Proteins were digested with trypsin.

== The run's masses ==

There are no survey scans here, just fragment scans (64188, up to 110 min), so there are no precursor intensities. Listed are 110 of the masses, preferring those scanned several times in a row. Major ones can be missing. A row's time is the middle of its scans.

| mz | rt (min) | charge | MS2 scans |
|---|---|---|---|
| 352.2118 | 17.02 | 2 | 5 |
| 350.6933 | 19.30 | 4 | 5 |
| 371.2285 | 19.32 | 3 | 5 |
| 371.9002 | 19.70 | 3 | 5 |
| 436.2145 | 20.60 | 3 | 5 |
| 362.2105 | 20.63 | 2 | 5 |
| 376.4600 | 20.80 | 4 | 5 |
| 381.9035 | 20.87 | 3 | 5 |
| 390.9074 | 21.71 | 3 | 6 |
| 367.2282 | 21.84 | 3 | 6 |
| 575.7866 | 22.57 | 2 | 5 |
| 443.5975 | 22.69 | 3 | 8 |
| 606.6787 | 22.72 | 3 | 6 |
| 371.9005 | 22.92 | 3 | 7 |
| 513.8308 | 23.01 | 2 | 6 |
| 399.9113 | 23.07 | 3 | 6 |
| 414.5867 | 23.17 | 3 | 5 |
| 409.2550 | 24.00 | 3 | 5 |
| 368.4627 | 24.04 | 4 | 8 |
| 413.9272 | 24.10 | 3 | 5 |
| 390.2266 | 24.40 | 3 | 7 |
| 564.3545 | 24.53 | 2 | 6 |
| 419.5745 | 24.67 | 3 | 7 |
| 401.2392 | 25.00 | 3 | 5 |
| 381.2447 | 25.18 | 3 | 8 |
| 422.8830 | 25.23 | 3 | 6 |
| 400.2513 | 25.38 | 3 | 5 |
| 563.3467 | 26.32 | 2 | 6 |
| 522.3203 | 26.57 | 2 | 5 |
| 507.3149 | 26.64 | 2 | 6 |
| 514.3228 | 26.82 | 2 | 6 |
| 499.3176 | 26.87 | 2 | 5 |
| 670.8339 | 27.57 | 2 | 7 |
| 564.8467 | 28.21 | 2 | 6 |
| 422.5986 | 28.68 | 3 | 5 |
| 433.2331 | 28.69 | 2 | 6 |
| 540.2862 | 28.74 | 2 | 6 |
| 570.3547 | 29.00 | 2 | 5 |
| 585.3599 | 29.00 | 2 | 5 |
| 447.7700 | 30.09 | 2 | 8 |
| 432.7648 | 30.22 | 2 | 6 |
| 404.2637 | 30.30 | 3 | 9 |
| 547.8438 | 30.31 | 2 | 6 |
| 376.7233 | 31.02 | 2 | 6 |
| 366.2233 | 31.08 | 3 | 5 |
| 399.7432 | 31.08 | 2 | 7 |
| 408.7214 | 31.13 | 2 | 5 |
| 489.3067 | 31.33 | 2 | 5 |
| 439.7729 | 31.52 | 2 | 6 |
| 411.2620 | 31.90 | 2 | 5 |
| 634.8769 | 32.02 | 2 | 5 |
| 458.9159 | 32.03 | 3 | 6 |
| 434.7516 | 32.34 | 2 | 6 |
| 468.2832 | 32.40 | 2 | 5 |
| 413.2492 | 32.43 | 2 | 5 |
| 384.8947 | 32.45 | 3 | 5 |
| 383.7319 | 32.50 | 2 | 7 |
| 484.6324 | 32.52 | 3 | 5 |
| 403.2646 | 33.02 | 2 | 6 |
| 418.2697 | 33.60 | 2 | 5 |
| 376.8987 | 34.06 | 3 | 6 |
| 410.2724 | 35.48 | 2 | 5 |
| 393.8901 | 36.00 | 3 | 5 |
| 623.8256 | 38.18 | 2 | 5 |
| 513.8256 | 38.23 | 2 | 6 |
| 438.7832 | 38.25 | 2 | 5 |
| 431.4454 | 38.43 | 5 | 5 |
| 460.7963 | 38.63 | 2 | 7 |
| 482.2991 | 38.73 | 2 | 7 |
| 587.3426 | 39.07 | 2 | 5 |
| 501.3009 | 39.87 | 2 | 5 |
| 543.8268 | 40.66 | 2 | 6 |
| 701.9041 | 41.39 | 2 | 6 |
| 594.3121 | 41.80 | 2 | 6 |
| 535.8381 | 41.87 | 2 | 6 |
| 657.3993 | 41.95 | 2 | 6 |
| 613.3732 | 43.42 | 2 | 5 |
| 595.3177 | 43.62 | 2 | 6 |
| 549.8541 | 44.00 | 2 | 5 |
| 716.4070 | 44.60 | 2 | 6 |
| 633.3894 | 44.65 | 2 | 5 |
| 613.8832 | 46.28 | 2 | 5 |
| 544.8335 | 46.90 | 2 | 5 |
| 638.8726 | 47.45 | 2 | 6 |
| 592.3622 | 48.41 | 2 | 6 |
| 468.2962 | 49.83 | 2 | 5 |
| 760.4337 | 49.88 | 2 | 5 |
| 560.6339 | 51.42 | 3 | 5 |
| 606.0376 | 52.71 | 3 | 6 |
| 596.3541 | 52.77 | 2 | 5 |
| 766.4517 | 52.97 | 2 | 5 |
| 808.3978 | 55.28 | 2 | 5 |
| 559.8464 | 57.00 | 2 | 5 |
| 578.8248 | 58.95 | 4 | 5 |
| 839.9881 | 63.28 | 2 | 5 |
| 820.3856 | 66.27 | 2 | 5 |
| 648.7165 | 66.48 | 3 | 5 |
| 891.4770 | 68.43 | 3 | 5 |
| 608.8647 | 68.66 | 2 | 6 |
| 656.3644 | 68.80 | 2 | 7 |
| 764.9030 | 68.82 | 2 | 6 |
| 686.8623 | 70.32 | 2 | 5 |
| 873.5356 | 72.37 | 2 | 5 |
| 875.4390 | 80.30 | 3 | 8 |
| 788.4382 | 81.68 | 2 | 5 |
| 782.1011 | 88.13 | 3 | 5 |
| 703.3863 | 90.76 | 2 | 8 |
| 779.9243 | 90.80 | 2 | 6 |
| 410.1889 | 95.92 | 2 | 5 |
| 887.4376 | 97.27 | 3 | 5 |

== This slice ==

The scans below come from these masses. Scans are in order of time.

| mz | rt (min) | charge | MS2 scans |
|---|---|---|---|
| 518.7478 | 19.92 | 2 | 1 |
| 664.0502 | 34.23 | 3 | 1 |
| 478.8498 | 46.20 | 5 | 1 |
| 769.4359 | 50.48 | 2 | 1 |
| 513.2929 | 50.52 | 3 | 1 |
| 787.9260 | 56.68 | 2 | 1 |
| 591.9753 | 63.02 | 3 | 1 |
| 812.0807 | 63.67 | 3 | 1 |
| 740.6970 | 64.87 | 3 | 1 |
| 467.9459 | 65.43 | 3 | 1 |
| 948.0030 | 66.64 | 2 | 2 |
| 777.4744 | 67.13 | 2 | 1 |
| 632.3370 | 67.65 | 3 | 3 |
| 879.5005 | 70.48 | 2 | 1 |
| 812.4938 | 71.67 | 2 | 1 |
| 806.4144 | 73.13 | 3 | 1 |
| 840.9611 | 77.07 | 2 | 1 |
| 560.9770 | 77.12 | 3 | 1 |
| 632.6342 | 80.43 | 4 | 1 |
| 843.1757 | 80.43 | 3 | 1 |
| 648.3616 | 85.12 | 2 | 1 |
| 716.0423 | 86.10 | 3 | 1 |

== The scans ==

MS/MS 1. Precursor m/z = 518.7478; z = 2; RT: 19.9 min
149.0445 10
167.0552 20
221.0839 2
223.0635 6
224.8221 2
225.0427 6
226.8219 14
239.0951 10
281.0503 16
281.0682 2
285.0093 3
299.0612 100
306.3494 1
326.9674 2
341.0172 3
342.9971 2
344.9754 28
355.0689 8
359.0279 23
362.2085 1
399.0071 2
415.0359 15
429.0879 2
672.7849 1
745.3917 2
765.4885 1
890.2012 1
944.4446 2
What it could be: no reliable match

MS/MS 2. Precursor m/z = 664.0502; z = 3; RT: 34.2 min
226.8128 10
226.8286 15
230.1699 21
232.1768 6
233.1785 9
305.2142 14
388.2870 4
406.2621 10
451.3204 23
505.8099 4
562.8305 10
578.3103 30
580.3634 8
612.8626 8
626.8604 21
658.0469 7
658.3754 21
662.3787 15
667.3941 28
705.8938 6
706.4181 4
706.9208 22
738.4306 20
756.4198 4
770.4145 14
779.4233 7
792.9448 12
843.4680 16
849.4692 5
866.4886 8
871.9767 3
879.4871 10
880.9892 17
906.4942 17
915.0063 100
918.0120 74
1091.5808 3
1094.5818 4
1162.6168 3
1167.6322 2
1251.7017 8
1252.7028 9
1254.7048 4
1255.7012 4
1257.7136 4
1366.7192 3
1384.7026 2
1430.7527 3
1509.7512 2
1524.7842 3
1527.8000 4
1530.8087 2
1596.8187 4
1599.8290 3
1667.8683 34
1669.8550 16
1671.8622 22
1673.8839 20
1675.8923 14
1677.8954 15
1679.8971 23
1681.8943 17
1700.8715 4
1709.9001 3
What it could be: {"(+304.21)-TGDK(+304.21)NQASEK(+304.21)": "99%"}
Annotated peaks:
226.8128 10 none
226.8286 15 none
230.1699 21 none
232.1768 6 none
233.1785 9 none
305.2142 14 intact tag
388.2870 4 none
406.2621 10 b1
451.3204 23 y1
505.8099 4 b4^2
562.8305 10 b5^2
578.3103 30 b3
580.3634 8 y2
612.8626 8 none
626.8604 21 b6^2
658.0469 7 p-H2O^3
658.3754 21 p-NH3^3
662.3787 15 b7^2
667.3941 28 y3
705.8938 6 b8^2
706.4181 4 none
706.9208 22 y7^2
738.4306 20 y4
756.4198 4 none
770.4145 14 b9^2
779.4233 7 none
792.9448 12 y9^2
843.4680 16 none
849.4692 5 y5-NH3
866.4886 8 y5
871.9767 3 none
879.4871 10 none
880.9892 17 none
906.4942 17 none
915.0063 100 none
918.0120 74 none
1091.5808 3 none
1094.5818 4 none
1162.6168 3 none
1167.6322 2 none
1251.7017 8 none
1252.7028 9 b6
1254.7048 4 none
1255.7012 4 none
1257.7136 4 none
1366.7192 3 none
1384.7026 2 none
1430.7527 3 none
1509.7512 2 none
1524.7842 3 none
1527.8000 4 none
1530.8087 2 none
1596.8187 4 none
1599.8290 3 none
1667.8683 34 none
1669.8550 16 none
1671.8622 22 none
1673.8839 20 none
1675.8923 14 none
1677.8954 15 none
1679.8971 23 none
1681.8943 17 none
1700.8715 4 none
1709.9001 3 none

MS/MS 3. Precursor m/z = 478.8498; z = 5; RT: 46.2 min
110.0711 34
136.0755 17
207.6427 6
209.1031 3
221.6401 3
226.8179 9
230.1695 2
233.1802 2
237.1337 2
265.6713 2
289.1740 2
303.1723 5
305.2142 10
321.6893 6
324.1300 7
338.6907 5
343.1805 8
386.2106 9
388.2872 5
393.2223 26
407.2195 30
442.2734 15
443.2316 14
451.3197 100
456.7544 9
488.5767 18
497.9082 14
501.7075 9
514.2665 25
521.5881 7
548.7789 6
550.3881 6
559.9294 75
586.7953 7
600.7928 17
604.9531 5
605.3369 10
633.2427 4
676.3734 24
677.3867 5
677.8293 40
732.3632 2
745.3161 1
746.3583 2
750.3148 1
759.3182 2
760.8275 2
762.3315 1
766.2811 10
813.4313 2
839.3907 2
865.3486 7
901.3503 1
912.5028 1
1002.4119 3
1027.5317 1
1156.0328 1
What it could be: no reliable match

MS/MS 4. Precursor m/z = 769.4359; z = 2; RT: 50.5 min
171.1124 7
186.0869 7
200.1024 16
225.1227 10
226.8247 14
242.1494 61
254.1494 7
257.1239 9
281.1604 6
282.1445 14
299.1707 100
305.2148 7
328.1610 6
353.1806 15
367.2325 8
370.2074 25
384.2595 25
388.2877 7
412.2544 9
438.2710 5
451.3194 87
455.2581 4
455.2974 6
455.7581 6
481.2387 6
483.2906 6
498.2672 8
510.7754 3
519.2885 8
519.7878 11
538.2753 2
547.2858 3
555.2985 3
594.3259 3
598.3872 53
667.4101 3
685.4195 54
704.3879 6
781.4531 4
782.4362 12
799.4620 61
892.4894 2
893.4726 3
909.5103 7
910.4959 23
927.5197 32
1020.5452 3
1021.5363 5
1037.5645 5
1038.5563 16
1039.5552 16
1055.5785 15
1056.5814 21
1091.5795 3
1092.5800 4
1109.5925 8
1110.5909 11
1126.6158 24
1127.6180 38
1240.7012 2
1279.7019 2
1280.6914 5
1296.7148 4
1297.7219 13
What it could be: {"LQGIAQQNSFK(+304.21)": "99%"}
Annotated peaks:
171.1124 7 internal GI
186.0869 7 internal QG
200.1024 16 internal AQ
225.1227 10 b2-NH3
226.8247 14 none
242.1494 61 b2
254.1494 7 none
257.1239 9 internal QQ
281.1604 6 b3-H2O
282.1445 14 b3-NH3
299.1707 100 b3
305.2148 7 intact tag
328.1610 6 internal AQQ
353.1806 15 none
367.2325 8 none
370.2074 25 internal QGIA
384.2595 25 a4
388.2877 7 none
412.2544 9 b4
438.2710 5 none
451.3194 87 y1
455.2581 4 y5-H2O^2
455.2974 6 a5
455.7581 6 none
481.2387 6 none
483.2906 6 b5
498.2672 8 none
510.7754 3 none
519.2885 8 y6-H2O^2
519.7878 11 none
538.2753 2 none
547.2858 3 none
555.2985 3 y7-NH3^2
594.3259 3 b6-NH3
598.3872 53 y2
667.4101 3 y3-H2O
685.4195 54 y3
704.3879 6 none
781.4531 4 y4-H2O
782.4362 12 y4-NH3
799.4620 61 y4
892.4894 2 none
893.4726 3 none
909.5103 7 y5-H2O
910.4959 23 y5-NH3
927.5197 32 y5
1020.5452 3 none
1021.5363 5 none
1037.5645 5 y6-H2O
1038.5563 16 y6-NH3
1039.5552 16 y6-NH3 iso1
1055.5785 15 y6
1056.5814 21 none
1091.5795 3 none
1092.5800 4 none
1109.5925 8 y7-NH3
1110.5909 11 none
1126.6158 24 y7
1127.6180 38 none
1240.7012 2 none
1279.7019 2 y9-NH3
1280.6914 5 none
1296.7148 4 y9
1297.7219 13 none

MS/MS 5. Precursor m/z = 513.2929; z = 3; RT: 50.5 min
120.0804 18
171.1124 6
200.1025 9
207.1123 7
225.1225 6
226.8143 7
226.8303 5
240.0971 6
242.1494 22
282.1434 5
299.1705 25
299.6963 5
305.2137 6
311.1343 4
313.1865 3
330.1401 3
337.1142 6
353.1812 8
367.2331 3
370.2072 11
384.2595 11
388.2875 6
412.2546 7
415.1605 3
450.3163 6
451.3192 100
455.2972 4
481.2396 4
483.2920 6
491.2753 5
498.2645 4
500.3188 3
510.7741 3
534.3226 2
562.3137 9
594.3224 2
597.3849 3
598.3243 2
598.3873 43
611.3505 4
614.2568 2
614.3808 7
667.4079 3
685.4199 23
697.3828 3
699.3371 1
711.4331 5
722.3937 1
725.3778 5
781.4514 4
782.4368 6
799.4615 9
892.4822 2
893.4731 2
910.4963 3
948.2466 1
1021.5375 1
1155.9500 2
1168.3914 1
The same neutral mass as scan 4, at another charge and at about the same time. The peaks in common include scan 4's b2, b3, b4, b5, y1, y2, y3 and y4.
What it could be: {"LQGIAQQNSFK(+304.21)": "99%"}
Annotated peaks:
120.0804 18 F immonium
171.1124 6 internal GI
200.1025 9 internal AQ
207.1123 7 none
225.1225 6 b2-NH3
226.8143 7 none
226.8303 5 none
240.0971 6 none
242.1494 22 b2
282.1434 5 b3-NH3
299.1705 25 b3
299.6963 5 y2^2
305.2137 6 intact tag
311.1343 4 none
313.1865 3 internal IAQ
330.1401 3 internal QNS
337.1142 6 none
353.1812 8 none
367.2331 3 none
370.2072 11 internal QGIA
384.2595 11 a4
388.2875 6 none
412.2546 7 b4
415.1605 3 none
450.3163 6 none
451.3192 100 y1
455.2972 4 a5
481.2396 4 none
483.2920 6 b5
491.2753 5 none
498.2645 4 none
500.3188 3 none
510.7741 3 none
534.3226 2 none
562.3137 9 none
594.3224 2 b6-NH3
597.3849 3 none
598.3243 2 none
598.3873 43 y2
611.3505 4 b6
614.2568 2 none
614.3808 7 none
667.4079 3 y3-H2O
685.4199 23 y3
697.3828 3 none
699.3371 1 none
711.4331 5 none
722.3937 1 none
725.3778 5 none
781.4514 4 y4-H2O
782.4368 6 y4-NH3
799.4615 9 y4
892.4822 2 none
893.4731 2 none
910.4963 3 y5-NH3
948.2466 1 none
1021.5375 1 none
1155.9500 2 none
1168.3914 1 none

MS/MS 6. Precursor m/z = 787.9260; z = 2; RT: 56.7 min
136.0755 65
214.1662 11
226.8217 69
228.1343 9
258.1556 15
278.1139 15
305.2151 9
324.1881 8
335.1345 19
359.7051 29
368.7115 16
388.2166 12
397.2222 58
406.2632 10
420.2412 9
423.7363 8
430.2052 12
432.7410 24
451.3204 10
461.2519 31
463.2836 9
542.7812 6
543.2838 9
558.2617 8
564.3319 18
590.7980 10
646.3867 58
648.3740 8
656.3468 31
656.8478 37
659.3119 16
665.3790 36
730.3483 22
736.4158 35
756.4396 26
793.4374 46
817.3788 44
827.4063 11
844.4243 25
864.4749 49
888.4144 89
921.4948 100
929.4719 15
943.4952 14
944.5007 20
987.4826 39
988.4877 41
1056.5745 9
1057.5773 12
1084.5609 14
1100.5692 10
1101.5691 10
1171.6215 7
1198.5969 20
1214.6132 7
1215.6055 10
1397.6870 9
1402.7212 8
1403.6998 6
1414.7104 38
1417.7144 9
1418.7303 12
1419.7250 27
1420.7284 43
What it could be: not identified

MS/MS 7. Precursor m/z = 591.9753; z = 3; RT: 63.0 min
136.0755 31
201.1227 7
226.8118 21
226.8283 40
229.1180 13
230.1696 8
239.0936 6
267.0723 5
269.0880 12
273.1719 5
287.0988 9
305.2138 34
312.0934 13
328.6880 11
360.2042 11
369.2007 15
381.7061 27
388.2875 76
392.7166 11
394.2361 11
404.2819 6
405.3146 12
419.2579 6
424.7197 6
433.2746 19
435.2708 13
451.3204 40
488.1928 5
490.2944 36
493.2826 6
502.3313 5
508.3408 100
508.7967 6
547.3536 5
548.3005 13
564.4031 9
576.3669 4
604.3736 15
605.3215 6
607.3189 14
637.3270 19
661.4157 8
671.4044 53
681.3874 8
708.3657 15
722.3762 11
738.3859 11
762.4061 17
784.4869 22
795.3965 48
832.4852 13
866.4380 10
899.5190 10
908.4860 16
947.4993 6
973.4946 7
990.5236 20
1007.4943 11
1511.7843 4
What it could be: {"(+304.21)-QGM(+15.99)TQISTGDLFR": "99%"}
Annotated peaks:
136.0755 31 none
201.1227 7 none
226.8118 21 none
226.8283 40 none
229.1180 13 none
230.1696 8 none
239.0936 6 none
267.0723 5 none
269.0880 12 none
273.1719 5 none
287.0988 9 none
305.2138 34 intact tag
312.0934 13 none
328.6880 11 none
360.2042 11 none
369.2007 15 none
381.7061 27 none
388.2875 76 none
392.7166 11 none
394.2361 11 none
404.2819 6 none
405.3146 12 none
419.2579 6 none
424.7197 6 none
433.2746 19 b1
435.2708 13 y3
451.3204 40 none
488.1928 5 none
490.2944 36 b2
493.2826 6 none
502.3313 5 none
508.3408 100 none
508.7967 6 none
547.3536 5 none
548.3005 13 none
564.4031 9 none
576.3669 4 none
604.3736 15 none
605.3215 6 none
607.3189 14 y5
637.3270 19 b3
661.4157 8 none
671.4044 53 none
681.3874 8 none
708.3657 15 y6
722.3762 11 none
738.3859 11 b4
762.4061 17 none
784.4869 22 none
795.3965 48 y7
832.4852 13 none
866.4380 10 b5
899.5190 10 none
908.4860 16 y8
947.4993 6 none
973.4946 7 none
990.5236 20 none
1007.4943 11 none
1511.7843 4 none

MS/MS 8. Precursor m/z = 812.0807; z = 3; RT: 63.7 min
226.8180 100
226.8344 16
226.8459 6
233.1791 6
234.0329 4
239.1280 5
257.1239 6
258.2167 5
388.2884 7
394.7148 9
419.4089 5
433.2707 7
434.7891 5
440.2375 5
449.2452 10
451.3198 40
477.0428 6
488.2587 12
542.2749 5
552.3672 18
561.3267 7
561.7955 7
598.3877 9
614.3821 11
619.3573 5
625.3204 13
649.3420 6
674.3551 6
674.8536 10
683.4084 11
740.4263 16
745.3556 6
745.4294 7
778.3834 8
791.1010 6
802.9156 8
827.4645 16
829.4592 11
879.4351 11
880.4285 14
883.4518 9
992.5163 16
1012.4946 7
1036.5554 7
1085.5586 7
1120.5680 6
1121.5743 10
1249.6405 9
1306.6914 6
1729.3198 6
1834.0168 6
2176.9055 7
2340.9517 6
What it could be: {"(+304.21)-QESYAEAQVSYQM(+15.99)FK(+304.21) with an M+1 precursor": "90%", "(+304.21)-QESYAESQVAYQM(+15.99)FK(+304.21) with an M+1 precursor": "10%"}
Annotated peaks, assuming the first:
226.8180 100 none
226.8344 16 none
226.8459 6 none
233.1791 6 none
234.0329 4 none
239.1280 5 none
257.1239 6 none
258.2167 5 none
388.2884 7 none
394.7148 9 none
419.4089 5 none
433.2707 7 b1
434.7891 5 none
440.2375 5 none
449.2452 10 none
451.3198 40 y1
477.0428 6 none
488.2587 12 none
542.2749 5 none
552.3672 18 none
561.3267 7 none
561.7955 7 none
598.3877 9 y2
614.3821 11 none
619.3573 5 none
625.3204 13 none
649.3420 6 b3
674.3551 6 none
674.8536 10 none
683.4084 11 none
740.4263 16 none
745.3556 6 none
745.4294 7 y3
778.3834 8 none
791.1010 6 none
802.9156 8 y11-NH3^2
827.4645 16 none
829.4592 11 none
879.4351 11 none
880.4285 14 none
883.4518 9 b5
992.5163 16 none
1012.4946 7 b6
1036.5554 7 y5
1085.5586 7 none
1120.5680 6 none
1121.5743 10 none
1249.6405 9 none
1306.6914 6 none
1729.3198 6 none
1834.0168 6 none
2176.9055 7 none
2340.9517 6 none

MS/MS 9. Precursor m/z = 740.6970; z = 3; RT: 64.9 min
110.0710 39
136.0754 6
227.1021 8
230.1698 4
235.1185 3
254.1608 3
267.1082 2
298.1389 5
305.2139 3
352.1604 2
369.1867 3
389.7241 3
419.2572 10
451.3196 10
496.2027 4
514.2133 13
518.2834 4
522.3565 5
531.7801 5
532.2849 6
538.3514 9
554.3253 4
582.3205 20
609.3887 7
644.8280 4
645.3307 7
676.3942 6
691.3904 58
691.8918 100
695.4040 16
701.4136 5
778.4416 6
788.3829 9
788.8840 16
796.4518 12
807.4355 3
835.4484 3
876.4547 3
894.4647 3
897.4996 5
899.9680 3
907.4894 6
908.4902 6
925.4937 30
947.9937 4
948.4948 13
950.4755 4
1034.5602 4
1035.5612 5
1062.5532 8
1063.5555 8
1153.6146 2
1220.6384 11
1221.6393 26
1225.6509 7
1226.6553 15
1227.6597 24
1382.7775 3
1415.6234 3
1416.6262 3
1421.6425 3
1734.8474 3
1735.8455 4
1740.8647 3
What it could be: {"(+304.21)-SGINMSMSDEYYSK(+304.21)": "90%"}
Annotated peaks:
110.0710 39 none
136.0754 6 Y immonium
227.1021 8 none
230.1698 4 none
235.1185 3 none
254.1608 3 none
267.1082 2 none
298.1389 5 none
305.2139 3 intact tag
352.1604 2 none
369.1867 3 none
389.7241 3 none
419.2572 10 none
451.3196 10 y1
496.2027 4 none
514.2133 13 none
518.2834 4 none
522.3565 5 none
531.7801 5 none
532.2849 6 none
538.3514 9 y2
554.3253 4 none
582.3205 20 none
609.3887 7 none
644.8280 4 none
645.3307 7 none
676.3942 6 b4
691.3904 58 none
691.8918 100 none
695.4040 16 none
701.4136 5 y3
778.4416 6 none
788.3829 9 none
788.8840 16 none
796.4518 12 none
807.4355 3 b5
835.4484 3 none
876.4547 3 b6-H2O
894.4647 3 b6
897.4996 5 none
899.9680 3 none
907.4894 6 none
908.4902 6 none
925.4937 30 none
947.9937 4 none
948.4948 13 none
950.4755 4 none
1034.5602 4 none
1035.5612 5 none
1062.5532 8 none
1063.5555 8 none
1153.6146 2 none
1220.6384 11 none
1221.6393 26 none
1225.6509 7 none
1226.6553 15 none
1227.6597 24 none
1382.7775 3 none
1415.6234 3 none
1416.6262 3 none
1421.6425 3 none
1734.8474 3 none
1735.8455 4 none
1740.8647 3 none
Probable co-eluting peptide: (+304.21)-NYLTEHPEATDPRDYLQSAK(+304.21) (4+, m/z 739.89): 522.3565 y2; 582.3205 b2; 609.3887 y3; 695.4040 b3; 796.4518 b4; 925.4937 b5; 1062.5532 b6

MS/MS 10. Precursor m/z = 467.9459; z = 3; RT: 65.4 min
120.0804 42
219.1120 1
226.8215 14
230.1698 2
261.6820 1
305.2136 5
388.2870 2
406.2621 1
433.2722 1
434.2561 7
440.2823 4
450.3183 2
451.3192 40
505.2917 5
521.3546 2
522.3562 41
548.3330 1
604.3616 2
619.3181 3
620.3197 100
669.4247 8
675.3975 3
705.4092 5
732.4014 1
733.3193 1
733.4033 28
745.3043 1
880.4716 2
What it could be: {"(+304.21)-EADIFAK(+304.21)": "99%"}
Annotated peaks:
120.0804 42 F immonium
219.1120 1 internal FA
226.8215 14 none
230.1698 2 none
261.6820 1 y2^2
305.2136 5 intact tag
388.2870 2 none
406.2621 1 a1
433.2722 1 none
434.2561 7 b1
440.2823 4 none
450.3183 2 none
451.3192 40 y1
505.2917 5 b2
521.3546 2 none
522.3562 41 y2
548.3330 1 none
604.3616 2 none
619.3181 3 none
620.3197 100 b3
669.4247 8 y3
675.3975 3 none
705.4092 5 a4
732.4014 1 none
733.3193 1 none
733.4033 28 b4
745.3043 1 none
880.4716 2 b5

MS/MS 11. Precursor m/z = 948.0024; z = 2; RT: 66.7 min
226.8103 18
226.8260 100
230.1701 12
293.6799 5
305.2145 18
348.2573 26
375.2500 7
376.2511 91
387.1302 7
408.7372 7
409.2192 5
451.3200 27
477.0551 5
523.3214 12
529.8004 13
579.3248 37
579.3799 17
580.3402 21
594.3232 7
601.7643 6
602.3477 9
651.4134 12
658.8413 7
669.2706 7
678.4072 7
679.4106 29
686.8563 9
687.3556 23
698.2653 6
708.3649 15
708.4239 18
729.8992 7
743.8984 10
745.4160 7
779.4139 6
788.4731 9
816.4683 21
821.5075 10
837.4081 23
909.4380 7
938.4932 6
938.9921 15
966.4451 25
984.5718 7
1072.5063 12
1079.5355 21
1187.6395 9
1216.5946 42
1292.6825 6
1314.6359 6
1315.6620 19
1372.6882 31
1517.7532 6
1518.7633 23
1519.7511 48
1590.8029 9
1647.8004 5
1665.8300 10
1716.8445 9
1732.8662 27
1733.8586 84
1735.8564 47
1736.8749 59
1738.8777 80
What it could be: {"(+304.21)-AFGVHIEEEGLAYR": "99%"}
Annotated peaks:
226.8103 18 none
226.8260 100 none
230.1701 12 none
293.6799 5 none
305.2145 18 intact tag
348.2573 26 a1
375.2500 7 none
376.2511 91 b1
387.1302 7 none
408.7372 7 none
409.2192 5 y3
451.3200 27 none
477.0551 5 none
523.3214 12 b2
529.8004 13 b7^2
579.3248 37 y5
579.3799 17 none
580.3402 21 b3
594.3232 7 b8^2
601.7643 6 none
602.3477 9 none
651.4134 12 a4
658.8413 7 b9^2
669.2706 7 none
678.4072 7 none
679.4106 29 b4
686.8563 9 none
687.3556 23 b10^2
698.2653 6 none
708.3649 15 y6
708.4239 18 none
729.8992 7 none
743.8984 10 b11^2
745.4160 7 none
779.4139 6 b12^2
788.4731 9 a5
816.4683 21 b5
821.5075 10 none
837.4081 23 y7
909.4380 7 none
938.4932 6 none
938.9921 15 p-H2O^2
966.4451 25 y8
984.5718 7 none
1072.5063 12 none
1079.5355 21 y9
1187.6395 9 b8
1216.5946 42 y10
1292.6825 6 none
1314.6359 6 none
1315.6620 19 y11
1372.6882 31 y12
1517.7532 6 none
1518.7633 23 none
1519.7511 48 y13
1590.8029 9 none
1647.8004 5 none
1665.8300 10 none
1716.8445 9 none
1732.8662 27 none
1733.8586 84 none
1735.8564 47 none
1736.8749 59 none
1738.8777 80 none

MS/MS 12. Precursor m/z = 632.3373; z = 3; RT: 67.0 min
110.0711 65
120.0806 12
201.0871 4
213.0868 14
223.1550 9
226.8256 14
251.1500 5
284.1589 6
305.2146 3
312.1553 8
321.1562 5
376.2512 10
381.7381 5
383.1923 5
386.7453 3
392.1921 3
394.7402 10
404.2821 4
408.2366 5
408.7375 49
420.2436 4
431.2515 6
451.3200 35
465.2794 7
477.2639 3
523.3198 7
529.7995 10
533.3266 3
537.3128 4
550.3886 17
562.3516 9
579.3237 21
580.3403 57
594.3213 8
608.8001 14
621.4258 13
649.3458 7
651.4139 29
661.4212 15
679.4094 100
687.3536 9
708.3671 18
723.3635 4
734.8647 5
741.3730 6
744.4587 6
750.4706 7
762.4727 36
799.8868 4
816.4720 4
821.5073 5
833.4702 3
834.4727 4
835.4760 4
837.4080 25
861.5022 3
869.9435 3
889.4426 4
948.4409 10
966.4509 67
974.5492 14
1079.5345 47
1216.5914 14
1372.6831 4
Same neutral mass as scan 11, at another charge and at about the same time. The peaks in common include scan 11's b10^2, y5, y6, y7, y8, y9, y10 and y12.
What it could be: {"(+304.21)-AFGVHIEEEGLAYR": "99%"}
Annotated peaks:
110.0711 65 H immonium
120.0806 12 F immonium
201.0871 4 none
213.0868 14 none
223.1550 9 internal HI-CO
226.8256 14 none
251.1500 5 internal HI
284.1589 6 none
305.2146 3 intact tag
312.1553 8 none
321.1562 5 y2-NH3
376.2512 10 b1
381.7381 5 none
383.1923 5 none
386.7453 3 none
392.1921 3 y3-NH3
394.7402 10 none
404.2821 4 none
408.2366 5 none
408.7375 49 b5^2
420.2436 4 none
431.2515 6 none
451.3200 35 none
465.2794 7 b6^2
477.2639 3 none
523.3198 7 b2
529.7995 10 b7^2
533.3266 3 none
537.3128 4 none
550.3886 17 none
562.3516 9 none
579.3237 21 y5
580.3403 57 b3
594.3213 8 b8^2
608.8001 14 y10^2
621.4258 13 none
649.3458 7 none
651.4139 29 a4
661.4212 15 none
679.4094 100 b4
687.3536 9 b10^2
708.3671 18 y6
723.3635 4 none
734.8647 5 none
741.3730 6 none
744.4587 6 none
750.4706 7 none
762.4727 36 none
799.8868 4 none
816.4720 4 b5
821.5073 5 none
833.4702 3 none
834.4727 4 none
835.4760 4 none
837.4080 25 y7
861.5022 3 none
869.9435 3 none
889.4426 4 none
948.4409 10 y8-H2O
966.4509 67 y8
974.5492 14 none
1079.5345 47 y9
1216.5914 14 y10
1372.6831 4 y12

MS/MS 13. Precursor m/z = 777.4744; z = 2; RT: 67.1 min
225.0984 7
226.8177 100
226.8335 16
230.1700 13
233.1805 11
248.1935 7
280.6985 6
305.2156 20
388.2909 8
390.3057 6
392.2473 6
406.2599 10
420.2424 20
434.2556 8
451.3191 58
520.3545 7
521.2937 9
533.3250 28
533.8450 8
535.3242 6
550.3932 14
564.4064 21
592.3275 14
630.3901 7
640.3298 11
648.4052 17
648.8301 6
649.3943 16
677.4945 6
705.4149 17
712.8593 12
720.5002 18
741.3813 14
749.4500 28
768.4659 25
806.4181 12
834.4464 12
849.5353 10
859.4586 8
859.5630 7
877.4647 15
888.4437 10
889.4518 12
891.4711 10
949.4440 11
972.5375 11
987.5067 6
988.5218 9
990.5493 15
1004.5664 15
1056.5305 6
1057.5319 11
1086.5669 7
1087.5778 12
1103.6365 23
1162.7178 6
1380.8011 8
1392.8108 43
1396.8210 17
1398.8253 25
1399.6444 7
What it could be: {"(+304.21)-SQ(+0.98)AIEGLVK(+304.21)": "99%"}
Annotated peaks:
225.0984 7 none
226.8177 100 none
226.8335 16 none
230.1700 13 none
233.1805 11 none
248.1935 7 none
280.6985 6 none
305.2156 20 intact tag
388.2909 8 none
390.3057 6 none
392.2473 6 b1
406.2599 10 none
420.2424 20 none
434.2556 8 none
451.3191 58 y1
520.3545 7 none
521.2937 9 b2
533.3250 28 none
533.8450 8 none
535.3242 6 none
550.3932 14 y2
564.4064 21 none
592.3275 14 b3
630.3901 7 none
640.3298 11 none
648.4052 17 none
648.8301 6 none
649.3943 16 none
677.4945 6 none
705.4149 17 b4
712.8593 12 none
720.5002 18 y4
741.3813 14 none
749.4500 28 none
768.4659 25 p-H2O^2
806.4181 12 none
834.4464 12 b5
849.5353 10 y5
859.4586 8 none
859.5630 7 none
877.4647 15 none
888.4437 10 none
889.4518 12 none
891.4711 10 b6
949.4440 11 none
972.5375 11 none
987.5067 6 none
988.5218 9 none
990.5493 15 none
1004.5664 15 b7
1056.5305 6 none
1057.5319 11 none
1086.5669 7 none
1087.5778 12 none
1103.6365 23 b8
1162.7178 6 y8
1380.8011 8 none
1392.8108 43 none
1396.8210 17 none
1398.8253 25 none
1399.6444 7 none

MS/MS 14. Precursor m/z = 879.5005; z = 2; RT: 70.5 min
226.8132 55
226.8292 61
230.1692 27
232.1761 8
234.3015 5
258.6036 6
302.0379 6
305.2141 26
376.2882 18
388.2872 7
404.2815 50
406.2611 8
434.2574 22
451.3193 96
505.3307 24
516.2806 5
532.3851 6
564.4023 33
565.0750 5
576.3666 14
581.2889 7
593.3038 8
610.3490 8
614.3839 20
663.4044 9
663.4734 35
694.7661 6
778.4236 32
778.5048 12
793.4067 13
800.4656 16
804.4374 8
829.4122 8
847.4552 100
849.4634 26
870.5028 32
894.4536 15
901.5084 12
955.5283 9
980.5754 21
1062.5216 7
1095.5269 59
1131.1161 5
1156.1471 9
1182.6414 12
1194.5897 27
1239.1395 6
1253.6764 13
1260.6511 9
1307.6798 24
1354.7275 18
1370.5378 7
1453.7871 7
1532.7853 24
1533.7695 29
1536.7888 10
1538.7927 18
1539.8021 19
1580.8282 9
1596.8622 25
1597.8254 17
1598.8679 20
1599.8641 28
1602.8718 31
What it could be: {"(+304.21)-VTASDAMDVIK(+304.21)": "99%"}
Annotated peaks:
226.8132 55 none
226.8292 61 none
230.1692 27 none
232.1761 8 none
234.3015 5 none
258.6036 6 none
302.0379 6 none
305.2141 26 intact tag
376.2882 18 a1
388.2872 7 none
404.2815 50 b1
406.2611 8 none
434.2574 22 none
451.3193 96 y1
505.3307 24 b2
516.2806 5 none
532.3851 6 none
564.4023 33 y2
565.0750 5 none
576.3666 14 b3
581.2889 7 none
593.3038 8 none
610.3490 8 none
614.3839 20 none
663.4044 9 b4
663.4734 35 y3
694.7661 6 none
778.4236 32 b5
778.5048 12 y4
793.4067 13 none
800.4656 16 none
804.4374 8 none
829.4122 8 none
847.4552 100 none
849.4634 26 b6
870.5028 32 p-H2O^2
894.4536 15 none
901.5084 12 none
955.5283 9 none
980.5754 21 y6
1062.5216 7 none
1095.5269 59 b8
1131.1161 5 none
1156.1471 9 none
1182.6414 12 y8
1194.5897 27 b9
1239.1395 6 none
1253.6764 13 y9
1260.6511 9 none
1307.6798 24 b10
1354.7275 18 y10
1370.5378 7 none
1453.7871 7 none
1532.7853 24 none
1533.7695 29 none
1536.7888 10 none
1538.7927 18 none
1539.8021 19 none
1580.8282 9 none
1596.8622 25 none
1597.8254 17 none
1598.8679 20 none
1599.8641 28 none
1602.8718 31 none

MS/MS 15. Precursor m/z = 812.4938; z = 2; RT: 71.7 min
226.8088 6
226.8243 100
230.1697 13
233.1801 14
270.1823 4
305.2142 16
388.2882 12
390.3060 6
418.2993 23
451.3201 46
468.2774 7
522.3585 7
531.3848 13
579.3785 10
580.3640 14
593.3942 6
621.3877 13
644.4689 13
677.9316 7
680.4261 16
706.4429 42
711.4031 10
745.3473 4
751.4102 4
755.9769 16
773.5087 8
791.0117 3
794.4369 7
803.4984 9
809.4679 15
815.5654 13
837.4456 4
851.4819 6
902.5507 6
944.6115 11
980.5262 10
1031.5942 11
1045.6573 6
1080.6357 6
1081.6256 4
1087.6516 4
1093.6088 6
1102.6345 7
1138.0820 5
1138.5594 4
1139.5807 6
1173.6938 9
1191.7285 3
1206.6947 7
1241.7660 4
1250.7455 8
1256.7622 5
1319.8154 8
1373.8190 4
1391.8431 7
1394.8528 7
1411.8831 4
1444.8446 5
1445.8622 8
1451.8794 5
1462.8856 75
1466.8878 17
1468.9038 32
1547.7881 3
What it could be: {"(+304.21)-LLIEEEAAK(+304.21)": "99%"}
Annotated peaks:
226.8088 6 none
226.8243 100 none
230.1697 13 none
233.1801 14 none
270.1823 4 none
305.2142 16 intact tag
388.2882 12 none
390.3060 6 a1
418.2993 23 b1
451.3201 46 y1
468.2774 7 none
522.3585 7 y2
531.3848 13 b2
579.3785 10 none
580.3640 14 none
593.3942 6 y3
621.3877 13 none
644.4689 13 b3
677.9316 7 none
680.4261 16 none
706.4429 42 none
711.4031 10 none
745.3473 4 none
751.4102 4 none
755.9769 16 none
773.5087 8 b4
791.0117 3 none
794.4369 7 none
803.4984 9 p-H2O^2
809.4679 15 none
815.5654 13 none
837.4456 4 none
851.4819 6 y5
902.5507 6 b5
944.6115 11 none
980.5262 10 y6
1031.5942 11 b6
1045.6573 6 none
1080.6357 6 none
1081.6256 4 none
1087.6516 4 none
1093.6088 6 y7
1102.6345 7 b7
1138.0820 5 none
1138.5594 4 none
1139.5807 6 none
1173.6938 9 none
1191.7285 3 none
1206.6947 7 y8
1241.7660 4 none
1250.7455 8 none
1256.7622 5 none
1319.8154 8 none
1373.8190 4 none
1391.8431 7 none
1394.8528 7 none
1411.8831 4 none
1444.8446 5 none
1445.8622 8 none
1451.8794 5 none
1462.8856 75 none
1466.8878 17 none
1468.9038 32 none
1547.7881 3 none

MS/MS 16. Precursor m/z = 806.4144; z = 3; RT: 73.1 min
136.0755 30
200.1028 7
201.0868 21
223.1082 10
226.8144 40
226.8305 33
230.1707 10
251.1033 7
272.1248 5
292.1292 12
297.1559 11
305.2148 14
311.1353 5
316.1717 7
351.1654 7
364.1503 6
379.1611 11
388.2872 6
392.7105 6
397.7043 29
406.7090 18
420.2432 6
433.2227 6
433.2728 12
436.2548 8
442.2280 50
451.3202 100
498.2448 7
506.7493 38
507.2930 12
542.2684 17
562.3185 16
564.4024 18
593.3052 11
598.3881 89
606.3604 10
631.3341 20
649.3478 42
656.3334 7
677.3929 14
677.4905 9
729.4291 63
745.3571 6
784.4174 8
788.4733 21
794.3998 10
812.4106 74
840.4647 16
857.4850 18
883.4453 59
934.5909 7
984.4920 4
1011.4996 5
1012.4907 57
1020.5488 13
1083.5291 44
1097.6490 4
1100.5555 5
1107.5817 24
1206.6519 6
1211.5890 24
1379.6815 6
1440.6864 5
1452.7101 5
What it could be: {"(+304.21)-QESYAEAQVSYQMFK(+304.21)": "99%"}
Annotated peaks:
136.0755 30 Y immonium
200.1028 7 internal AQ
201.0868 21 internal AE
223.1082 10 internal SY-CO
226.8144 40 none
226.8305 33 none
230.1707 10 none
251.1033 7 internal SY
272.1248 5 internal AEA
292.1292 12 internal YQ
297.1559 11 none
305.2148 14 intact tag
311.1353 5 none
316.1717 7 none
351.1654 7 none
364.1503 6 internal YAE
379.1611 11 internal SYQ
388.2872 6 none
392.7105 6 none
397.7043 29 none
406.7090 18 none
420.2432 6 none
433.2227 6 none
433.2728 12 b1
436.2548 8 none
442.2280 50 none
451.3202 100 y1
498.2448 7 none
506.7493 38 none
507.2930 12 none
542.2684 17 none
562.3185 16 b2
564.4024 18 none
593.3052 11 none
598.3881 89 y2
606.3604 10 none
631.3341 20 b3-H2O
649.3478 42 b3
656.3334 7 none
677.3929 14 none
677.4905 9 none
729.4291 63 y3
745.3571 6 none
784.4174 8 a4
788.4733 21 none
794.3998 10 b4-H2O
812.4106 74 b4
840.4647 16 y4-NH3
857.4850 18 y4
883.4453 59 b5
934.5909 7 none
984.4920 4 a6
1011.4996 5 none
1012.4907 57 b6
1020.5488 13 y5
1083.5291 44 b7
1097.6490 4 none
1100.5555 5 none
1107.5817 24 y6
1206.6519 6 y7
1211.5890 24 b8
1379.6815 6 b10-H2O
1440.6864 5 none
1452.7101 5 none

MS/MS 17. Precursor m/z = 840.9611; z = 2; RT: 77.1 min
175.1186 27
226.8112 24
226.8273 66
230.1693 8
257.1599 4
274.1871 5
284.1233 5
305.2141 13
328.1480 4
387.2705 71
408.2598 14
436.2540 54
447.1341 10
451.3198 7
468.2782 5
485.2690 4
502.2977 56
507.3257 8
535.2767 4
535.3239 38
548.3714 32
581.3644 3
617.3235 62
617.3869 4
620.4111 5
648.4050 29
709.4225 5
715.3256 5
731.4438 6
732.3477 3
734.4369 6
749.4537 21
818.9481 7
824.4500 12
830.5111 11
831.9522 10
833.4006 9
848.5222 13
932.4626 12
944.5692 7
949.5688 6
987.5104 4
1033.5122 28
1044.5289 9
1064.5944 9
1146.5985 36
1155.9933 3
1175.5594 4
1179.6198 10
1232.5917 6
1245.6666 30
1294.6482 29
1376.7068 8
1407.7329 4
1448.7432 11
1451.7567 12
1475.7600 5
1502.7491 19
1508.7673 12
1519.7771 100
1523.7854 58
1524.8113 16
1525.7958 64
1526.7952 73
What it could be: {"(+304.21)-MVLTVTDDDLVR": "99%"}
Annotated peaks:
175.1186 27 y1
226.8112 24 none
226.8273 66 none
230.1693 8 none
257.1599 4 y2-NH3
274.1871 5 y2
284.1233 5 none
305.2141 13 intact tag
328.1480 4 none
387.2705 71 y3
408.2598 14 a1
436.2540 54 b1
447.1341 10 internal TDDD
451.3198 7 none
468.2782 5 none
485.2690 4 y4-NH3
502.2977 56 y4
507.3257 8 a2
535.2767 4 none
535.3239 38 b2
548.3714 32 none
581.3644 3 none
617.3235 62 y5
617.3869 4 none
620.4111 5 a3
648.4050 29 b3
709.4225 5 none
715.3256 5 y6-NH3
731.4438 6 b4-H2O
732.3477 3 y6
734.4369 6 none
749.4537 21 b4
818.9481 7 none
824.4500 12 none
830.5111 11 b5-H2O
831.9522 10 p-H2O^2
833.4006 9 y7
848.5222 13 b5
932.4626 12 y8
944.5692 7 none
949.5688 6 b6
987.5104 4 none
1033.5122 28 y9
1044.5289 9 none
1064.5944 9 b7
1146.5985 36 y10
1155.9933 3 none
1175.5594 4 none
1179.6198 10 b8
1232.5917 6 none
1245.6666 30 y11
1294.6482 29 b9
1376.7068 8 none
1407.7329 4 b10
1448.7432 11 none
1451.7567 12 none
1475.7600 5 none
1502.7491 19 none
1508.7673 12 none
1519.7771 100 none
1523.7854 58 none
1524.8113 16 none
1525.7958 64 none
1526.7952 73 none

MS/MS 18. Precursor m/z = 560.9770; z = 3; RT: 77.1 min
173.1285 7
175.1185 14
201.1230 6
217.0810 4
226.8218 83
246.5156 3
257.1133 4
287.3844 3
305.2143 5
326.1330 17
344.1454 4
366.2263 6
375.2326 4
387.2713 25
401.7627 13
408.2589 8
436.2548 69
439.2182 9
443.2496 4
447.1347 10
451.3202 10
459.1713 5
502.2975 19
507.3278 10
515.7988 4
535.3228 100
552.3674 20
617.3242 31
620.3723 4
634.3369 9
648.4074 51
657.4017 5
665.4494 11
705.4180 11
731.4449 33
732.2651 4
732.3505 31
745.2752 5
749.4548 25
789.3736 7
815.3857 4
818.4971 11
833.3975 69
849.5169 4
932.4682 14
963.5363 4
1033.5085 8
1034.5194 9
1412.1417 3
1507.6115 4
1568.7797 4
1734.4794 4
The same neutral mass as scan 17, at another charge and at about the same time. Recurring here: scan 17's y1, y3, y4, y5, y6, y7, y8 and y9.
What it could be: {"(+304.21)-MVLTVTDDDLVR": "99%"}
Annotated peaks:
173.1285 7 internal TV-CO
175.1185 14 y1
201.1230 6 internal TV
217.0810 4 internal TD
226.8218 83 none
246.5156 3 none
257.1133 4 none
287.3844 3 none
305.2143 5 intact tag
326.1330 17 none
344.1454 4 internal DDL
366.2263 6 none
375.2326 4 none
387.2713 25 y3
401.7627 13 none
408.2589 8 a1
436.2548 69 b1
439.2182 9 none
443.2496 4 none
447.1347 10 internal TDDD
451.3202 10 none
459.1713 5 internal DDDL
502.2975 19 y4
507.3278 10 a2
515.7988 4 none
535.3228 100 b2
552.3674 20 none
617.3242 31 y5
620.3723 4 none
634.3369 9 none
648.4074 51 b3
657.4017 5 none
665.4494 11 none
705.4180 11 none
731.4449 33 b4-H2O
732.2651 4 none
732.3505 31 y6
745.2752 5 none
749.4548 25 b4
789.3736 7 none
815.3857 4 y7-H2O
818.4971 11 none
833.3975 69 y7
849.5169 4 none
932.4682 14 y8
963.5363 4 none
1033.5085 8 y9
1034.5194 9 y9 iso1
1412.1417 3 none
1507.6115 4 none
1568.7797 4 none
1734.4794 4 none

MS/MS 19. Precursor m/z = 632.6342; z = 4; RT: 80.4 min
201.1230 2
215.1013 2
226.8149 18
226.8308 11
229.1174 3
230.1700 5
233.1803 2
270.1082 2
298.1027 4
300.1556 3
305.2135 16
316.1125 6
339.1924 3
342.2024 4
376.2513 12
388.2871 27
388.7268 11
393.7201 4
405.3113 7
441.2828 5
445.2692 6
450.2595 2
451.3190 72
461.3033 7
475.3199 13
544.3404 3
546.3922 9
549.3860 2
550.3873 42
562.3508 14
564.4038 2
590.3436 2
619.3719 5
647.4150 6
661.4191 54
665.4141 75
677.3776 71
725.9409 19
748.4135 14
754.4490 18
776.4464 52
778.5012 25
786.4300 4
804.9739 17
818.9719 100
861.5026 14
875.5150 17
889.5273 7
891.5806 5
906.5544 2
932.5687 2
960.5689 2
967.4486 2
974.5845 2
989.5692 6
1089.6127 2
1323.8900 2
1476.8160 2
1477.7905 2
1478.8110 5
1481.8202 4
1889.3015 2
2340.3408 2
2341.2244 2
What it could be: {"(+304.21)-AVSDVLK(+304.21)EGEIIDVK(+304.21)": "99%"}
Annotated peaks:
201.1230 2 internal ID-CO
215.1013 2 internal DV
226.8149 18 none
226.8308 11 none
229.1174 3 internal ID
230.1700 5 none
233.1803 2 none
270.1082 2 none
298.1027 4 internal EGE-H2O
300.1556 3 internal GEI
305.2135 16 intact tag
316.1125 6 internal EGE
339.1924 3 none
342.2024 4 internal IID
376.2513 12 b1
388.2871 27 none
388.7268 11 none
393.7201 4 none
405.3113 7 none
441.2828 5 none
445.2692 6 none
450.2595 2 none
451.3190 72 y1
461.3033 7 none
475.3199 13 b2
544.3404 3 b3-H2O
546.3922 9 internal LK(+304.21)
549.3860 2 none
550.3873 42 y2
562.3508 14 b3
564.4038 2 none
590.3436 2 none
619.3719 5 internal K(+304.21)EG
647.4150 6 none
661.4191 54 b7^2
665.4141 75 y3
677.3776 71 b4
725.9409 19 b8^2
748.4135 14 internal K(+304.21)EGE
754.4490 18 b9^2
776.4464 52 b5
778.5012 25 y4
786.4300 4 none
804.9739 17 none
818.9719 100 b10^2
861.5026 14 none
875.5150 17 b11^2
889.5273 7 b6
891.5806 5 y5
906.5544 2 none
932.5687 2 none
960.5689 2 none
967.4486 2 none
974.5845 2 y12-H2O^2
989.5692 6 b13^2
1089.6127 2 none
1323.8900 2 none
1476.8160 2 none
1477.7905 2 none
1478.8110 5 none
1481.8202 4 none
1889.3015 2 none
2340.3408 2 none
2341.2244 2 none

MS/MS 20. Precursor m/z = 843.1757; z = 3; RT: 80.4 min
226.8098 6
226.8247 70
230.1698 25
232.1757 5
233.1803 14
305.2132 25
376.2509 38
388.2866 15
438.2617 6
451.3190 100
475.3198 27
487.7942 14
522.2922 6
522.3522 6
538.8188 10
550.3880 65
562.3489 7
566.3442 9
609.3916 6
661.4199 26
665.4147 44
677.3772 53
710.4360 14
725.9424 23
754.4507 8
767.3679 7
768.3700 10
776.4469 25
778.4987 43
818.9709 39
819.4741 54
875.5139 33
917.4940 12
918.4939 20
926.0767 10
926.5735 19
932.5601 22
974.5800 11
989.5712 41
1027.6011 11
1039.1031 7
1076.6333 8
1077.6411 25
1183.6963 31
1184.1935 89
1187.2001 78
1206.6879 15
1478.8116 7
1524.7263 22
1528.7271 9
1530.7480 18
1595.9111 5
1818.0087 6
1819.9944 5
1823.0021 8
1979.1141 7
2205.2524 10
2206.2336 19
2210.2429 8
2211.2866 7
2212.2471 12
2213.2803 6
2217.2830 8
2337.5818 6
Same neutral mass as scan 19, in a different charge state and at about the same time. Shared peaks include that scan's b9^2, b10^2, b11^2, b13^2, y1, y2, y3 and y4.
What it could be: {"(+304.21)-AVSDVLK(+304.21)EGEIIDVK(+304.21)": "99%"}
Annotated peaks:
226.8098 6 none
226.8247 70 none
230.1698 25 none
232.1757 5 none
233.1803 14 none
305.2132 25 intact tag
376.2509 38 b1
388.2866 15 none
438.2617 6 none
451.3190 100 y1
475.3198 27 b2
487.7942 14 none
522.2922 6 none
522.3522 6 none
538.8188 10 none
550.3880 65 y2
562.3489 7 b3
566.3442 9 none
609.3916 6 none
661.4199 26 b7^2
665.4147 44 y3
677.3772 53 b4
710.4360 14 none
725.9424 23 b8^2
754.4507 8 b9^2
767.3679 7 none
768.3700 10 none
776.4469 25 b5
778.4987 43 y4
818.9709 39 b10^2
819.4741 54 b10^2 iso1
875.5139 33 b11^2
917.4940 12 none
918.4939 20 none
926.0767 10 y11^2
926.5735 19 y11^2 iso1
932.5601 22 none
974.5800 11 y12-H2O^2
989.5712 41 b13^2
1027.6011 11 none
1039.1031 7 b14^2
1076.6333 8 y14^2
1077.6411 25 y7
1183.6963 31 none
1184.1935 89 none
1187.2001 78 none
1206.6879 15 y8
1478.8116 7 none
1524.7263 22 none
1528.7271 9 none
1530.7480 18 none
1595.9111 5 none
1818.0087 6 none
1819.9944 5 none
1823.0021 8 none
1979.1141 7 none
2205.2524 10 none
2206.2336 19 none
2210.2429 8 none
2211.2866 7 none
2212.2471 12 none
2213.2803 6 none
2217.2830 8 none
2337.5818 6 none

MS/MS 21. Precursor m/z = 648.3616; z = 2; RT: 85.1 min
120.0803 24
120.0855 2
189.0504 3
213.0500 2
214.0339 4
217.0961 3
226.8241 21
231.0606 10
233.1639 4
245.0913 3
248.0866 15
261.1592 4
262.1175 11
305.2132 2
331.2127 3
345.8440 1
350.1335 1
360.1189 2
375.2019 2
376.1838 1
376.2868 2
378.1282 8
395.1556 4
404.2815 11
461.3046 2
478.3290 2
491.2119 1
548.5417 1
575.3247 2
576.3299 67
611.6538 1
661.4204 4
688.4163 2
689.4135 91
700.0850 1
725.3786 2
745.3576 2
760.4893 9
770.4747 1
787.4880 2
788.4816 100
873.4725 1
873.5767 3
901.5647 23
What it could be: {"(+304.21)-VGDIVIFND": "99%"}
Annotated peaks:
120.0803 24 F immonium
120.0855 2 none
189.0504 3 none
213.0500 2 none
214.0339 4 none
217.0961 3 none
226.8241 21 none
231.0606 10 y2-NH3
233.1639 4 internal IF-CO
245.0913 3 none
248.0866 15 y2
261.1592 4 internal IF
262.1175 11 internal FN
305.2132 2 intact tag
331.2127 3 none
345.8440 1 none
350.1335 1 none
360.1189 2 none
375.2019 2 internal IFN
376.1838 1 none
376.2868 2 a1
378.1282 8 y3-NH3
395.1556 4 y3
404.2815 11 b1
461.3046 2 b2
478.3290 2 none
491.2119 1 y4-NH3
548.5417 1 none
575.3247 2 none
576.3299 67 b3
611.6538 1 none
661.4204 4 a4
688.4163 2 none
689.4135 91 b4
700.0850 1 none
725.3786 2 none
745.3576 2 none
760.4893 9 a5
770.4747 1 b5-H2O
787.4880 2 none
788.4816 100 b5
873.4725 1 none
873.5767 3 a6
901.5647 23 b6

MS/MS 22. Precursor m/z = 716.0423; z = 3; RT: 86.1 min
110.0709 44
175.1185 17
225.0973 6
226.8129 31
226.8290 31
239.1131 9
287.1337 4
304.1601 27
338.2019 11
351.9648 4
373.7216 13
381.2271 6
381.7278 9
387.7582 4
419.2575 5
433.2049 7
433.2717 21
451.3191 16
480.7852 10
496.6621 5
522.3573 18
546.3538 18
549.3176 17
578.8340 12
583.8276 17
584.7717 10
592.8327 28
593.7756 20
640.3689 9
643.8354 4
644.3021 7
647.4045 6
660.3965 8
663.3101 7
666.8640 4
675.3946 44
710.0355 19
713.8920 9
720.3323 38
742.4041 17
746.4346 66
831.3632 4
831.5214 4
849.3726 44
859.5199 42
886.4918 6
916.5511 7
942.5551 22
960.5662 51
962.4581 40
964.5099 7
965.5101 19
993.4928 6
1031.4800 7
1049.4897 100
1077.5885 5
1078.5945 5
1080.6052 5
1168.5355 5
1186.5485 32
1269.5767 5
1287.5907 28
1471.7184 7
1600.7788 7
What it could be: {"(+304.21)-QLEALTHSLEGMVEER": "99%"}
Annotated peaks:
110.0709 44 H immonium
175.1185 17 y1
225.0973 6 internal HS
226.8129 31 none
226.8290 31 none
239.1131 9 internal TH
287.1337 4 y2-NH3
304.1601 27 y2
338.2019 11 none
351.9648 4 none
373.7216 13 none
381.2271 6 none
381.7278 9 none
387.7582 4 none
419.2575 5 none
433.2049 7 y3
433.2717 21 b1
451.3191 16 none
480.7852 10 none
496.6621 5 none
522.3573 18 none
546.3538 18 b2
549.3176 17 b7^2
578.8340 12 none
583.8276 17 b8-H2O^2
584.7717 10 y10-H2O^2
592.8327 28 b8^2
593.7756 20 y10^2
640.3689 9 b9-H2O^2
643.8354 4 none
644.3021 7 y11^2
647.4045 6 a3
660.3965 8 none
663.3101 7 y5
666.8640 4 none
675.3946 44 b3
710.0355 19 p-H2O^3
713.8920 9 b10^2
720.3323 38 y6
742.4041 17 b11^2
746.4346 66 b4
831.3632 4 y7-H2O
831.5214 4 a5
849.3726 44 y7
859.5199 42 b5
886.4918 6 none
916.5511 7 none
942.5551 22 b6-H2O
960.5662 51 b6
962.4581 40 y8
964.5099 7 none
965.5101 19 none
993.4928 6 none
1031.4800 7 y9-H2O
1049.4897 100 y9
1077.5885 5 none
1078.5945 5 none
1080.6052 5 b7-NH3
1168.5355 5 y10-H2O
1186.5485 32 y10
1269.5767 5 y11-H2O
1287.5907 28 y11
1471.7184 7 y13
1600.7788 7 none

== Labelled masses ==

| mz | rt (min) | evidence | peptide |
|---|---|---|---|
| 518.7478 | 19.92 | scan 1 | unassigned |
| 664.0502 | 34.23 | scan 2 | (+304.21)-TGDK(+304.21)NQASEK(+304.21) |
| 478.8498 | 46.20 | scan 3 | unassigned |
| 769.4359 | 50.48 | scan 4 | LQGIAQQNSFK(+304.21) |
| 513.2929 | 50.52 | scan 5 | LQGIAQQNSFK(+304.21) |
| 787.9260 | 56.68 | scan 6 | unassigned |
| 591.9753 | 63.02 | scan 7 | (+304.21)-QGM(+15.99)TQISTGDLFR |
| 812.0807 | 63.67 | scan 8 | (+304.21)-QESYAEAQVSYQM(+15.99)FK(+304.21) with an M+1 precursor |
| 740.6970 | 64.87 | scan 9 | (+304.21)-SGINMSMSDEYYSK(+304.21) |
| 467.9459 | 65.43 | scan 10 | (+304.21)-EADIFAK(+304.21) |
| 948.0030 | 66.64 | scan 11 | (+304.21)-AFGVHIEEEGLAYR |
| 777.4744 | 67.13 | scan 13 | (+304.21)-SQ(+0.98)AIEGLVK(+304.21) |
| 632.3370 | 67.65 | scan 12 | (+304.21)-AFGVHIEEEGLAYR |
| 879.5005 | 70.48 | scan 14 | (+304.21)-VTASDAMDVIK(+304.21) |
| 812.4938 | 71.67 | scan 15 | (+304.21)-LLIEEEAAK(+304.21) |
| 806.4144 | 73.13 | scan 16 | (+304.21)-QESYAEAQVSYQMFK(+304.21) |
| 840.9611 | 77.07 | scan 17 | (+304.21)-MVLTVTDDDLVR |
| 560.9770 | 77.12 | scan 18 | (+304.21)-MVLTVTDDDLVR |
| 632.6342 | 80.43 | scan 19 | (+304.21)-AVSDVLK(+304.21)EGEIIDVK(+304.21) |
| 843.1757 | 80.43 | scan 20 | (+304.21)-AVSDVLK(+304.21)EGEIIDVK(+304.21) |
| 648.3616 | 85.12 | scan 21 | (+304.21)-VGDIVIFND |
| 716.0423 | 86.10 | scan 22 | (+304.21)-QLEALTHSLEGMVEER |